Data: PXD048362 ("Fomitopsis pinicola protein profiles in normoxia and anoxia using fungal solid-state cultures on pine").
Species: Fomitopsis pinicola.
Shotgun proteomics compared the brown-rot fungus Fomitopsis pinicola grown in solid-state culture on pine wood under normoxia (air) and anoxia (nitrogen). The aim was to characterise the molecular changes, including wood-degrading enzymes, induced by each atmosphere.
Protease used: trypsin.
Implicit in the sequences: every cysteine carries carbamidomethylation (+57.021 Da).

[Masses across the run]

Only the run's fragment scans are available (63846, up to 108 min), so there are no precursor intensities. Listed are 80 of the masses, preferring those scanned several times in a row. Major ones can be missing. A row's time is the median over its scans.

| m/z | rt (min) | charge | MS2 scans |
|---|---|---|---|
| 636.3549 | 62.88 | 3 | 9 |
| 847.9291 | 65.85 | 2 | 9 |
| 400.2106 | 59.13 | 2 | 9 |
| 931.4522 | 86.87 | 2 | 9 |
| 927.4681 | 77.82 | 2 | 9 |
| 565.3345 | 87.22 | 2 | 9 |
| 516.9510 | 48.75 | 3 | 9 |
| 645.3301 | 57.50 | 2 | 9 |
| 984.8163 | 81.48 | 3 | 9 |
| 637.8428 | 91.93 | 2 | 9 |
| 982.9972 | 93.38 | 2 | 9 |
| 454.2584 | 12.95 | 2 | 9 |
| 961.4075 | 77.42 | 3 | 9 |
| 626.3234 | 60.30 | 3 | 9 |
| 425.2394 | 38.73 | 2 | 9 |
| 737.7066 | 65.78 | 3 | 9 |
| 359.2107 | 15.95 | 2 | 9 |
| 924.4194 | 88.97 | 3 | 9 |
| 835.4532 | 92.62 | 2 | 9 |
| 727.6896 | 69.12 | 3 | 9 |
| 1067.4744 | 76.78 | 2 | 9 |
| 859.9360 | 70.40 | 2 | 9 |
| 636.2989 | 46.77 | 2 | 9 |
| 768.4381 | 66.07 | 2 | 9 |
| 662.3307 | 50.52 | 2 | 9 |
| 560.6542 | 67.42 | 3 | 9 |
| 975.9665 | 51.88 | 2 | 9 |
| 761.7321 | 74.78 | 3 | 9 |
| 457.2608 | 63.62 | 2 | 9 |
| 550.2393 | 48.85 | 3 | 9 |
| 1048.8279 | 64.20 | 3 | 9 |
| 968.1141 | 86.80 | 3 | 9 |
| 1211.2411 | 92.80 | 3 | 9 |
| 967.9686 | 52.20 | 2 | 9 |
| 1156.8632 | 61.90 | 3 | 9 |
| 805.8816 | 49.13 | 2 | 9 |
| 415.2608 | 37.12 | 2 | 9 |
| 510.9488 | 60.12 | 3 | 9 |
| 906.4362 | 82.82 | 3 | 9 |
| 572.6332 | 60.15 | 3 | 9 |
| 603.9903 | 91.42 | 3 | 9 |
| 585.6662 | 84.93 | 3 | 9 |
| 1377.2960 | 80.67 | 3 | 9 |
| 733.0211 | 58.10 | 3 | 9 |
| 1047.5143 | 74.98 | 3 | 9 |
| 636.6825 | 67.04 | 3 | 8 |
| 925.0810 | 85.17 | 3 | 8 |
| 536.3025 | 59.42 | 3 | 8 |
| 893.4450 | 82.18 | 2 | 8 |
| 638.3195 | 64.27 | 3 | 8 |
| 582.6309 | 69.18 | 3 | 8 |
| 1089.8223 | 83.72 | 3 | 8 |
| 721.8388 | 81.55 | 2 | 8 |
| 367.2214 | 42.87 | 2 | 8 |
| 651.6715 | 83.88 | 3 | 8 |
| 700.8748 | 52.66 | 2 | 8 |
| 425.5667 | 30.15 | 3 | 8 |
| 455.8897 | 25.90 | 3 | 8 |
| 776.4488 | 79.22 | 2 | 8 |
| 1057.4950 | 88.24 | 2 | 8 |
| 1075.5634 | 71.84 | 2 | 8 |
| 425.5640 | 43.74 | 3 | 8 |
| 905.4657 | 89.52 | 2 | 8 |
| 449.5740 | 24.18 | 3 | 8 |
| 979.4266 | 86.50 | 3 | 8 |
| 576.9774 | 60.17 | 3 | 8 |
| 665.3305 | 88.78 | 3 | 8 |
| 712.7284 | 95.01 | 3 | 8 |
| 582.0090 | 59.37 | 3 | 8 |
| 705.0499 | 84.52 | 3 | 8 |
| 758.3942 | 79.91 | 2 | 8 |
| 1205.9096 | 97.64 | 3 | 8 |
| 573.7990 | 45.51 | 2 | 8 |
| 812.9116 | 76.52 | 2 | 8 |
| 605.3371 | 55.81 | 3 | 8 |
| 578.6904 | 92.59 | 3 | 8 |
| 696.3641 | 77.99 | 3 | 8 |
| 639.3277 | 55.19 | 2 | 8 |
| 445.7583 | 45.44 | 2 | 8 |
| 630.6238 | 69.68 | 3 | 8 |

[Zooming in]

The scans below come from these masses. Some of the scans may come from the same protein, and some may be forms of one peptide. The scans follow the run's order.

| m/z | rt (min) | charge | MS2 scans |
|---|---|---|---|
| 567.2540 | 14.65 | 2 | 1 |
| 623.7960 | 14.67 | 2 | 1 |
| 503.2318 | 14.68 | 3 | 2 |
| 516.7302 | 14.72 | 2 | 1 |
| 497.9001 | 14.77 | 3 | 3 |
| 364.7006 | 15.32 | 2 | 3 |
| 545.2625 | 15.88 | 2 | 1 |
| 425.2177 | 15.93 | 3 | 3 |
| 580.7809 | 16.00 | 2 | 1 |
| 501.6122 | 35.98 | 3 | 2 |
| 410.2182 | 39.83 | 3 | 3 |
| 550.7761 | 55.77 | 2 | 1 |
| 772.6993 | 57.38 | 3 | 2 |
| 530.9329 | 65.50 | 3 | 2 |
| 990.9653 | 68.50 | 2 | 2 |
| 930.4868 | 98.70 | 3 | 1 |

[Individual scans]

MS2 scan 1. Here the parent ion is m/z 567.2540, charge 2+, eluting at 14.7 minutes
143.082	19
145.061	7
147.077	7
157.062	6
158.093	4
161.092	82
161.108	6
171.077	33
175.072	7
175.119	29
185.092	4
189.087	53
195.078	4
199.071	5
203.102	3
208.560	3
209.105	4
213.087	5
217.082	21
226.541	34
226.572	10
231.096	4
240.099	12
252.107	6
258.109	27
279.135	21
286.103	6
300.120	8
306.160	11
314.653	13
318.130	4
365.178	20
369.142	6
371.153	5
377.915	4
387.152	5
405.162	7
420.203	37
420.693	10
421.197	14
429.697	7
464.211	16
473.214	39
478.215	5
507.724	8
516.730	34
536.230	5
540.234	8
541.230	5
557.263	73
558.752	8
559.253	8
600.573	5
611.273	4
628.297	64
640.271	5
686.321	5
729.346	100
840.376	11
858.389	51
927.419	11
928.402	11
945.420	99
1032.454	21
Candidate: TSSETAHNMR
ID confidence: confident, 99%
From: Elongation factor 2 (FOMPIDRAFT_1023239, S8E972, Fomitopsis schrenkii)
Matched peaks: y1 175.119, y2 306.160, y3 420.203, y4 557.263, y5 628.297, y5 2+ 314.653, y6 729.346, y6 2+ 365.178, y7 858.389, y7 2+ 429.697, y8 945.420, y8 2+ 473.214, y9 1032.454, y9 2+ 516.730, b2 189.087, b4 405.162, y1-NH3 158.093, y4-NH3 540.234, y5-NH3 611.273, y7-H2O 840.376, y7-H2O 2+ 420.693, y8-H2O 927.419, y8-NH3 928.402, y8-H2O 2+ 464.211, y9-H2O 2+ 507.724, b2-H2O 171.077, b3-H2O 258.109, b4-H2O 387.152, a2 161.092, internal SS-CO 147.077, internal SS-H2O 157.062, internal SS 175.072, internal SE-H2O 199.071, internal ET-CO 203.102, internal AH 209.105, internal ET-H2O 213.087, internal SE 217.082, internal ET 231.096, internal HN 252.107, internal SET-H2O 300.120, internal SET 318.130

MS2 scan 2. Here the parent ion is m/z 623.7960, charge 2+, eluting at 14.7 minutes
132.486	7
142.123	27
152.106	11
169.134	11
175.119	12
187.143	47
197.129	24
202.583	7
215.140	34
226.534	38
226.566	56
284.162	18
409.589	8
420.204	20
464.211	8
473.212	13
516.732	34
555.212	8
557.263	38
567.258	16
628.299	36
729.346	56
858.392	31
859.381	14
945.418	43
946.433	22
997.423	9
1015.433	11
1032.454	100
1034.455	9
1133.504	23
Against scan 1, the neutral mass is about 113.08 Da heavier. The peaks in common include scan 1's y4, y5, y6, y7, y8, y8 2+, y9 and y9 2+.
Candidate: LTSSETAHNMR
ID confidence: confident, 99%
From: Elongation factor 2 (FOMPIDRAFT_1023239, S8E972, Fomitopsis schrenkii)
Matched peaks: y1 175.119, y3 420.204, y4 557.263, y5 628.299, y6 729.346, y7 858.392, y8 945.418, y8 2+ 473.212, y9 1032.454, y9 2+ 516.732, y10 1133.504, y10 2+ 567.258, b2 215.140, y8-H2O 2+ 464.211, y9-NH3 1015.433, b2-H2O 197.129, b3-H2O 284.162, a2 187.143

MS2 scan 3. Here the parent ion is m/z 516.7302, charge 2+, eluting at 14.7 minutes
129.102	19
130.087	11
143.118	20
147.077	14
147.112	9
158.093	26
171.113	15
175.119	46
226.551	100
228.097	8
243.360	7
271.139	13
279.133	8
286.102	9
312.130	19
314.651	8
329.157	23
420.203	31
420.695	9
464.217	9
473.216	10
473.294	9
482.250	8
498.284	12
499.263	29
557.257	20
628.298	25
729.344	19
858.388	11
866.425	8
Relative to scan 1, the neutral mass is about 101.05 Da lighter. Recurring here: that scan's y1, y3, y4, y5, y5 2+, y6, y7 and y8 2+.
Candidate: SSETAHNMR
ID confidence: confident, 99%
From: Elongation factor 2 (FOMPIDRAFT_1023239, S8E972, Fomitopsis schrenkii)
Matched peaks: y1 175.119, y3 420.203, y4 557.257, y4 2+ 279.133, y5 628.298, y5 2+ 314.651, y6 729.344, y7 858.388, y8 2+ 473.216, y1-NH3 158.093, y7-H2O 2+ 420.695, b3-H2O 286.102, a2 147.077

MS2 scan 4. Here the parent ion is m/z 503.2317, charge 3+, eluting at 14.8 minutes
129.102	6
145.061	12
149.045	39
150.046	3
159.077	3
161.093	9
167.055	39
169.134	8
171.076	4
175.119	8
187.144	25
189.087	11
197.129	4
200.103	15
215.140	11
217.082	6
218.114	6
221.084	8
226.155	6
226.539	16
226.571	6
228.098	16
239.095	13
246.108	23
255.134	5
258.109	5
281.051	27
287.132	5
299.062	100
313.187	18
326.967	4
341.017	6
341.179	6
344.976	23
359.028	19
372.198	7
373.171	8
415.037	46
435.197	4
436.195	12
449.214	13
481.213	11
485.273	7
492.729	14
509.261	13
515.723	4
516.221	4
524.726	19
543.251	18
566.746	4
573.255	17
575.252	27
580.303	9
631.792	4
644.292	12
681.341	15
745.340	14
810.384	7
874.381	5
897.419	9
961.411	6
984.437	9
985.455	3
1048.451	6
Candidate: SGTLTSSETAHNM(ox)R
ID confidence: confident, 99%
From: Elongation factor 2 (FOMPIDRAFT_1023239, S8E972, Fomitopsis schrenkii)
Matched peaks: y1 175.119, y3 436.195, y4 573.255, y4 2+ 287.132, y5 644.292, y6 745.340, y6 2+ 373.171, y7 874.381, y8 961.411, y8 2+ 481.213, y9 1048.451, y9 2+ 524.726, y10 2+ 575.252, y11 2+ 631.792, b2 145.061, b3 246.108, y3-CH4SO 372.198, y4-CH4SO 509.261, y4-CH4SO 2+ 255.134, y6-CH4SO 681.341, y7-CH4SO 810.384, y8-CH4SO 897.419, y8-CH4SO 2+ 449.214, y9-CH4SO 2+ 492.729, y9-H2O 2+ 515.723, y10-CH4SO 2+ 543.251, b3-H2O 228.098, b4-H2O 341.179, a3 218.114, y9-H2O 2+ M+1 516.221

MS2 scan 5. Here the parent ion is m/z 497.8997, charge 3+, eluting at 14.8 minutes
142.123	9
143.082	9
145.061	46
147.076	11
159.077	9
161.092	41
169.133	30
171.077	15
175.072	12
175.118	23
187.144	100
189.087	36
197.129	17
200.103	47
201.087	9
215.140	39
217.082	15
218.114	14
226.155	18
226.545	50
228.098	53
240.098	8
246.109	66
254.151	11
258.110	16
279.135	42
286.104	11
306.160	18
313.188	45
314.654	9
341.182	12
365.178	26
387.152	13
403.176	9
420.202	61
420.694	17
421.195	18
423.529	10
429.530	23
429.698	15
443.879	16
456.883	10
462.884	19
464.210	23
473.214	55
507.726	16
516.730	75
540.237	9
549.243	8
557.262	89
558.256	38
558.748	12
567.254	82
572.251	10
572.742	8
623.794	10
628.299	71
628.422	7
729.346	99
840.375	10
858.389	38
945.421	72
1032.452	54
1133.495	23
Relative to scan 4, the neutral mass is about 16.00 Da lighter. Shared peaks include that scan's b2, b3 and y1. Shifted by that mass, divided by the ion's charge: scan 4's y3 to 420.202, y4 to 557.262, y4 2+ to 279.135, y5 to 628.299, y6 to 729.346.
Candidate: SGTLTSSETAHNMR
ID confidence: confident, 99%
From: Elongation factor 2 (FOMPIDRAFT_1023239, S8E972, Fomitopsis schrenkii)
Matched peaks: y1 175.118, y2 306.160, y3 420.202, y4 557.262, y4 2+ 279.135, y5 628.299, y5 2+ 314.654, y6 729.346, y6 2+ 365.178, y7 858.389, y7 2+ 429.698, y8 945.421, y8 2+ 473.214, y9 1032.452, y9 2+ 516.730, y10 1133.495, y10 2+ 567.254, y11 2+ 623.794, b2 145.061, b3 246.109, y3-NH3 403.176, y4-NH3 540.237, y7-H2O 840.375, y7-H2O 2+ 420.694, y8-H2O 2+ 464.210, y9-H2O 2+ 507.726, b3-H2O 228.098, b4-H2O 341.182, a3 218.114, internal SS-CO 147.076, internal GT 159.077, internal TS-CO 161.092, internal TS-H2O 171.077, internal SS 175.072, internal TL-CO 187.144, internal TS 189.087, internal TL-H2O 197.129, internal TL 215.140, internal SE 217.082, y7-H2O 2+ M+1 421.195

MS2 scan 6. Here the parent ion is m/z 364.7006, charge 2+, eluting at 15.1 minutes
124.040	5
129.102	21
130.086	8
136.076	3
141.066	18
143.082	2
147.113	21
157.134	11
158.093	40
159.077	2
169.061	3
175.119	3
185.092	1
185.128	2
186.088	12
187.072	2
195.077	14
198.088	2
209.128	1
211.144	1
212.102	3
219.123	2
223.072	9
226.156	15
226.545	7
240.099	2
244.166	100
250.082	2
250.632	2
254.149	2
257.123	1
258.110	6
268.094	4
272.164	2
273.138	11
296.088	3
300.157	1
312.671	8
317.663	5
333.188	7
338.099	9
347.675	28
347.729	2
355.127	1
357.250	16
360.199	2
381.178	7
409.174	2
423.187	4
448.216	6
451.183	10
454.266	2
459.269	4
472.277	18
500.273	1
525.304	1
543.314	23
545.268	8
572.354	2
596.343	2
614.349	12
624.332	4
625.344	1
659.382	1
Candidate: NAADLPK
ID confidence: confident, 99%
From: Elongation factor 2 (FOMPIDRAFT_1023239, S8E972, Fomitopsis schrenkii)
Matched peaks: y1 147.113, y2 244.166, y3 357.250, y4 472.277, y5 543.314, y5 2+ 272.164, y6 614.349, b2 186.088, b3 257.123, y1-H2O 129.102, y1-NH3 130.086, y2-H2O 226.156, y4-H2O 454.266, y5-H2O 525.304, y6-H2O 596.343, b2-NH3 169.061, b3-NH3 240.099, b4-NH3 355.127, a2 158.093, internal AA 143.082, internal AD-CO 159.077, internal AD 187.072, internal LP 211.144, internal AAD 258.110, internal ADL 300.157

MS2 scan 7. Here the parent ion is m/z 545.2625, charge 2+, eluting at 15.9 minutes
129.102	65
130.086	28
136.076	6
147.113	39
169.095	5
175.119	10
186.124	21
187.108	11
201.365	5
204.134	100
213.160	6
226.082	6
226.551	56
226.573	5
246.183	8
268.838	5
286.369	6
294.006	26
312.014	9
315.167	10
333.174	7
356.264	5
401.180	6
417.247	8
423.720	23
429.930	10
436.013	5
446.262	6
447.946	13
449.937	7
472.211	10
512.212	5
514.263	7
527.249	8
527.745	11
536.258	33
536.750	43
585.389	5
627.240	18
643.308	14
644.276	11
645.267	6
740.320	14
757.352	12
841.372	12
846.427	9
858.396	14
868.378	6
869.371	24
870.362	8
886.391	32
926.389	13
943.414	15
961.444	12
Candidate: QDERDLEGK
ID confidence: confident, 99%
From: Elongation factor 2 (FOMPIDRAFT_1023239, S8E972, Fomitopsis schrenkii)
Matched peaks: y1 147.113, y2 204.134, y3 333.174, y4 446.262, y7 846.427, y7 2+ 423.720, b6 757.352, b7 886.391, b8 943.414, b8 2+ 472.211, y1-H2O 129.102, y1-NH3 130.086, y2-H2O 186.124, y2-NH3 187.108, y3-H2O 315.167, b2-H2O 226.082, b4-NH3 512.212, b5-NH3 627.240, b6-NH3 740.320, b7-H2O 868.378, b7-NH3 869.371, b8-NH3 926.389, a7 858.396, parent-H2O 2+ 536.258, parent-NH3 2+ 536.750, internal DER 401.180, internal ERDL 514.263

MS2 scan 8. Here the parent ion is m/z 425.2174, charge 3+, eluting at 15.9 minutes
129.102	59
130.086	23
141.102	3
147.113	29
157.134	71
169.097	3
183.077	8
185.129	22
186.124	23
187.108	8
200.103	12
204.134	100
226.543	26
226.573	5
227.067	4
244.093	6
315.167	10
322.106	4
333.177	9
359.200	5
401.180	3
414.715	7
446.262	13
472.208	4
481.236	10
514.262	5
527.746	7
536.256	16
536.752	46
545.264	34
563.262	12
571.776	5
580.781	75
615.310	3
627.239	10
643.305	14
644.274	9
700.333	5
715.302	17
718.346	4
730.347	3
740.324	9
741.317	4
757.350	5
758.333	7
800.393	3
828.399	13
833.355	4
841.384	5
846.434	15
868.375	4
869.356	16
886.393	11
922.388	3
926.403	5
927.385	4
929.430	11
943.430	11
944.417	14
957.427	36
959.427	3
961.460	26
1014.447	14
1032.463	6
Against scan 7, the neutral mass is about 184.12 Da heavier. The peaks in common include that scan's y1, y2, y3, y4 and y7.
Candidate: LAQDERDLEGK
ID confidence: confident, 99%
From: Elongation factor 2 (FOMPIDRAFT_1023239, S8E972, Fomitopsis schrenkii)
Matched peaks: y1 147.113, y2 204.134, y3 333.177, y4 446.262, y6 2+ 359.200, y7 846.434, y8 961.460, y8 2+ 481.236, y9 2+ 545.264, y10 2+ 580.781, b2 185.129, y1-H2O 129.102, y1-NH3 130.086, y2-H2O 186.124, y2-NH3 187.108, y3-H2O 315.167, y7-H2O 2+ 414.715, y9-H2O 2+ 536.256, y9-NH3 2+ 536.752, y10-H2O 2+ 571.776, a2 157.134, internal AQ 200.103, internal QD 244.093, internal DER 401.180, internal ERDL 514.262

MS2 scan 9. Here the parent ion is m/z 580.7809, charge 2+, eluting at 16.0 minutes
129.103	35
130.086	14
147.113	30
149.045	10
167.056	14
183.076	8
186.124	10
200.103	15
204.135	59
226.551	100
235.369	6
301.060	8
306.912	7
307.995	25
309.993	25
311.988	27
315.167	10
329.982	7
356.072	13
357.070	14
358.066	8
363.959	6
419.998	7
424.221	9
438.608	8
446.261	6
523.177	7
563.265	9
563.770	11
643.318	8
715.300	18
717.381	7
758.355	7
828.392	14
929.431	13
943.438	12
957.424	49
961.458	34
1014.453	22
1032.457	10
Compared with scan 7, the neutral mass is about 71.04 Da heavier. The peaks in common include scan 7's y1, y2 and y4. Moved by the same mass: that scan's b6 to 828.392 (b7 here), b7 to 957.424 (b8 here), b8 to 1014.453 (b9 here).
Candidate: AQDERDLEGK
ID confidence: confident, 99%
From: Elongation factor 2 (FOMPIDRAFT_1023239, S8E972, Fomitopsis schrenkii)
Matched peaks: y1 147.113, y2 204.135, y4 446.261, y6 717.381, y8 961.458, b2 200.103, b6 715.300, b7 828.392, b8 957.424, b9 1014.453, y1-H2O 129.103, y1-NH3 130.086, y2-H2O 186.124, y3-H2O 315.167, y8-H2O 943.438, b2-NH3 183.076, a8 929.431

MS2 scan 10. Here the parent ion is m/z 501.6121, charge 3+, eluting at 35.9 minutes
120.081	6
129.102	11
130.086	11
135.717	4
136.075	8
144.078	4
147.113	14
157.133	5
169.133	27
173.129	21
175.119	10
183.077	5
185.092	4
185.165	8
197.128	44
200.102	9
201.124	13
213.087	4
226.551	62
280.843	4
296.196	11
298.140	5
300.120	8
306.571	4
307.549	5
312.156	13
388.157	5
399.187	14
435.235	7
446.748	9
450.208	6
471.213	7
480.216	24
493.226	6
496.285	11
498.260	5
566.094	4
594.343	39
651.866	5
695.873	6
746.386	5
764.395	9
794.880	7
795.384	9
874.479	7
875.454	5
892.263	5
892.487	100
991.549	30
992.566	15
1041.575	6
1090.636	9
Candidate: ISDPVVPYRETVK
ID confidence: confident, 99%
From: Elongation factor 2 (FOMPIDRAFT_1023239, S8E972, Fomitopsis schrenkii)
Matched peaks: y1 147.113, y7 892.487, y7 2+ 446.748, y8 991.549, y8 2+ 496.285, y9 1090.636, y10 2+ 594.343, y11 2+ 651.866, b2 201.124, y1-H2O 129.102, y1-NH3 130.086, y7-H2O 874.479, y7-NH3 875.454, b3-H2O 298.140, a2 173.129, internal PV-CO 169.133, internal DP-CO 185.092, internal PV 197.128, internal DP 213.087, internal PVV 296.196, internal SDP 300.120, internal DPV 312.156, internal SDPV 399.187, internal PYRETV 746.386, immonium Y 136.075

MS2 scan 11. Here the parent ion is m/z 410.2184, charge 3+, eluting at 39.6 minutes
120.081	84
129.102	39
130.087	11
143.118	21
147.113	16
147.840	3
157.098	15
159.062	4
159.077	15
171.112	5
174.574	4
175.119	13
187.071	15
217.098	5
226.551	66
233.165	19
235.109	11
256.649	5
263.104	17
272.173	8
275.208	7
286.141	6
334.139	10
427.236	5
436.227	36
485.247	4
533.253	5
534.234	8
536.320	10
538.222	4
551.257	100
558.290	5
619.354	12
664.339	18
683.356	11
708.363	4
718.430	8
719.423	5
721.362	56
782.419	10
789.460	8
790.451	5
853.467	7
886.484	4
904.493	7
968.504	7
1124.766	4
Candidate: IFDAVM(ox)NFKK
ID confidence: confident, 99%
From: Elongation factor 2 (FOMPIDRAFT_1023239, S8E972, Fomitopsis schrenkii)
Matched peaks: y1 147.113, y2 275.208, y4 536.320, y5 683.356, y6 782.419, y7 853.467, y7 2+ 427.236, y8 968.504, y9 2+ 558.290, y1-H2O 129.102, y1-NH3 130.087, y5-CH4SO 619.354, y6-CH4SO 718.430, y7-CH4SO 789.460, y8-CH4SO 904.493, b9-NH3 2+ 533.253, a2 233.165, internal DAV 286.141, internal FDA 334.139, immonium F 120.081

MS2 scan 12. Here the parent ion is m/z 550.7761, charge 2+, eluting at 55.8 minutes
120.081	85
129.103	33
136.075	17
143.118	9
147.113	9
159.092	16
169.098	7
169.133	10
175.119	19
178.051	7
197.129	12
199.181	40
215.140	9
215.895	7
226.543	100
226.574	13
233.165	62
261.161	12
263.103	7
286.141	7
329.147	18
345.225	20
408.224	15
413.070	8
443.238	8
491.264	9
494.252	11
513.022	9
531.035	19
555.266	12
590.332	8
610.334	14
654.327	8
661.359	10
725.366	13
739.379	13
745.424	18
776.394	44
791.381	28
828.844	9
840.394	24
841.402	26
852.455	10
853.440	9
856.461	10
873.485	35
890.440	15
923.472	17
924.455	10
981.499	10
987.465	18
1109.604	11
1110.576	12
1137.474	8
Compared with scan 11, this peptide measures about 128.10 Da lighter. Recurring here: scan 11's y1. Moved by the same mass: scan 11's y4 to 408.224 (y3 here), y5 to 555.266 (y4 here), y6 to 654.327 (y5 here), y7 to 725.366 (y6 here), y8 to 840.394 (y7 here).
Candidate: IFDAVM(ox)NFK
ID confidence: confident, 99%
From: Elongation factor 2 (FOMPIDRAFT_1023239, S8E972, Fomitopsis schrenkii)
Matched peaks: y1 147.113, y3 408.224, y4 555.266, y5 654.327, y6 725.366, y7 840.394, y8 987.465, b2 261.161, y1-H2O 129.103, y4-CH4SO 491.264, y5-CH4SO 590.332, y7-CH4SO 776.394, b8-CH4SO 890.440, a2 233.165, internal DAV 286.141, immonium F 120.081, y7 M+1 841.402
Probably co-isolated: VNDVIKEIESYGRK (3+, m/z 550.63): b3 329.147, y5 610.334, y6 739.379, y7 852.455, y8 981.499, y9 1109.604

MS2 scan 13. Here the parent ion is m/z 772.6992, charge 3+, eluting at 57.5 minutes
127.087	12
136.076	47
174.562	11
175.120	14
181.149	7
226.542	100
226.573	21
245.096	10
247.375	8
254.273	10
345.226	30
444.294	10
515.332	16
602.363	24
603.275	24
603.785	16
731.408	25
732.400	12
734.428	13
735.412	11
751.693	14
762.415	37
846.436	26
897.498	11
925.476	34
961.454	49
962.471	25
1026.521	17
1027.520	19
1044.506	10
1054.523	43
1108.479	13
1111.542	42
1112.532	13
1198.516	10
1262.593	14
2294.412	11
Candidate: YRVETLYEGPM(ox)DDESAVGIR
ID confidence: confident, 99%
From: Elongation factor 2 (FOMPIDRAFT_1023239, S8E972, Fomitopsis schrenkii)
Matched peaks: y1 175.120, y3 345.226, y4 444.294, y5 515.332, y6 602.363, y7 731.408, y8 846.436, y9 961.454, y11 2+ 603.275, b6 762.415, b7 925.476, b8 1054.523, b9 1111.542, a8 1026.521, internal PM(ox) 245.096, immonium Y 136.076, a8 M+1 1027.520

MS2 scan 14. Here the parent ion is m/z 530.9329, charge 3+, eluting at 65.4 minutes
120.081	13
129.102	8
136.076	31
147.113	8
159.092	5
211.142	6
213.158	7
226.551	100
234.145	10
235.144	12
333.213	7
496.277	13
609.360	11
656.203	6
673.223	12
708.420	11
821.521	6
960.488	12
Candidate: ECDPNGPLVLYVSK
ID confidence: confident, 99%
From: Elongation factor 2 (FOMPIDRAFT_1023239, S8E972, Fomitopsis schrenkii)
Matched peaks: y1 147.113, y2 234.145, y3 333.213, y4 496.277, y5 609.360, y6 708.420, y7 821.521, b6 673.223, y1-H2O 129.102, b6-NH3 656.203, internal PL 211.142, internal LV 213.158, immonium Y 136.076

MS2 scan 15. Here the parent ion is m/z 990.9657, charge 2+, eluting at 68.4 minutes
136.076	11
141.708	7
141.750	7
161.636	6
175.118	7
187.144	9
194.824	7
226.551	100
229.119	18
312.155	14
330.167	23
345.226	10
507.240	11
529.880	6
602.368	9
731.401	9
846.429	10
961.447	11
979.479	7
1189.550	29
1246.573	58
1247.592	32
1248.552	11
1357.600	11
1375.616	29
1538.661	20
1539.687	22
Relative to scan 13, the neutral mass is about 335.16 Da lighter. Shared peaks include that scan's y1, y3, y6, y7, y8 and y9.
Candidate: VETLYEGPMDDESAVGIR
ID confidence: confident, 99%
From: Elongation factor 2 (FOMPIDRAFT_1023239, S8E972, Fomitopsis schrenkii)
Matched peaks: y1 175.118, y3 345.226, y6 602.368, y7 731.401, y8 846.429, y9 961.447, y11 1189.550, y12 1246.573, y13 1375.616, y14 1538.661, b2 229.119, b3 330.167, y13-H2O 1357.600, b3-H2O 312.155, immonium Y 136.076

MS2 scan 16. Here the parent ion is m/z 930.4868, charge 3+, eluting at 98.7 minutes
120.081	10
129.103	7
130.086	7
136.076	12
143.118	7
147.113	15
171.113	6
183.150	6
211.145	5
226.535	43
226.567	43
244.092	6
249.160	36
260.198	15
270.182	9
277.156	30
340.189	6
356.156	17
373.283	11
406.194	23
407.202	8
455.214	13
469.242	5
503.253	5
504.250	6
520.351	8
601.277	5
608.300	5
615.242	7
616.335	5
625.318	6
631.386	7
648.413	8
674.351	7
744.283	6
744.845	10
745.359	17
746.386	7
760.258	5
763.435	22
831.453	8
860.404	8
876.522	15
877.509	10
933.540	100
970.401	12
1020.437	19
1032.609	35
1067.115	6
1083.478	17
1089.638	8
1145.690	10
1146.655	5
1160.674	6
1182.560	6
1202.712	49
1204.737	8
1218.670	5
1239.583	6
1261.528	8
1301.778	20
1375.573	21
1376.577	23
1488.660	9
Candidate: YIEPIEDCPSGNIVGLVGIDQFLLK
ID confidence: confident, 99%
From: Elongation factor 2 (FOMPIDRAFT_1023239, S8E972, Fomitopsis schrenkii)
Matched peaks: y1 147.113, y2 260.198, y3 373.283, y4 520.351, y5 648.413, y6 763.435, y7 876.522, y8 933.540, y9 1032.609, y10 1145.690, y11 1202.712, y12 1301.778, b2 277.156, b3 406.194, b4 503.253, b5 616.335, b7 860.404, b8 1020.437, b11 1261.528, b12 1375.573, b13 1488.660, y1-H2O 129.103, y1-NH3 130.086, y5-NH3 631.386, a2 249.160, internal GL-CO 143.118, internal GL 171.113, internal PI-CO 183.150, internal PI 211.145, internal DQ 244.092, internal IVG 270.182, internal IEP 340.189, internal PSGN 356.156, internal PIED 455.214, internal PSGNI 469.242, internal PIEDC 615.242, immonium F 120.081, immonium Y 136.076, b12 M+1 1376.577

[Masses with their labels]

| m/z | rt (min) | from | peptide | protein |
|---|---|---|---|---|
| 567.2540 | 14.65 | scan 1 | TSSETAHNMR | Elongation factor 2 (S8E972) |
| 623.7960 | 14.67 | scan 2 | LTSSETAHNMR | Elongation factor 2 (S8E972) |
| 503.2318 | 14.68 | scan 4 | SGTLTSSETAHNM(ox)R | Elongation factor 2 (S8E972) |
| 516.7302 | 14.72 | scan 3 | SSETAHNMR | Elongation factor 2 (S8E972) |
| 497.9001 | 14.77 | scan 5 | SGTLTSSETAHNMR | Elongation factor 2 (S8E972) |
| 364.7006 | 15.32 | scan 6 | NAADLPK | Elongation factor 2 (S8E972) |
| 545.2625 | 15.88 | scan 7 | QDERDLEGK | Elongation factor 2 (S8E972) |
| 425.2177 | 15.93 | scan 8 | LAQDERDLEGK | Elongation factor 2 (S8E972) |
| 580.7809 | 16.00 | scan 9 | AQDERDLEGK | Elongation factor 2 (S8E972) |
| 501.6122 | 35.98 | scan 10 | ISDPVVPYRETVK | Elongation factor 2 (S8E972) |
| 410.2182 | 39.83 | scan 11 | IFDAVM(ox)NFKK | Elongation factor 2 (S8E972) |
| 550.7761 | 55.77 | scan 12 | IFDAVM(ox)NFK | Elongation factor 2 (S8E972) |
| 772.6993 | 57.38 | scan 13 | YRVETLYEGPM(ox)DDESAVGIR | Elongation factor 2 (S8E972) |
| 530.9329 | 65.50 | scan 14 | ECDPNGPLVLYVSK | Elongation factor 2 (S8E972) |
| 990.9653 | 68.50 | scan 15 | VETLYEGPMDDESAVGIR | Elongation factor 2 (S8E972) |
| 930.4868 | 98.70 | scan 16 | YIEPIEDCPSGNIVGLVGIDQFLLK | Elongation factor 2 (S8E972) |

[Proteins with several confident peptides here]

- Scans 1, 2, 3, 4, 5, 6, 7, 8, 9, 10, 11, 12, 13, 14, 15 and 16: 15 peptides of Elongation factor 2 (FOMPIDRAFT_1023239, S8E972, Fomitopsis schrenkii). These scans cover residues 284-293, 307-317, 351-384, 441-479, 497-503 and 556-568 of its 842 residues.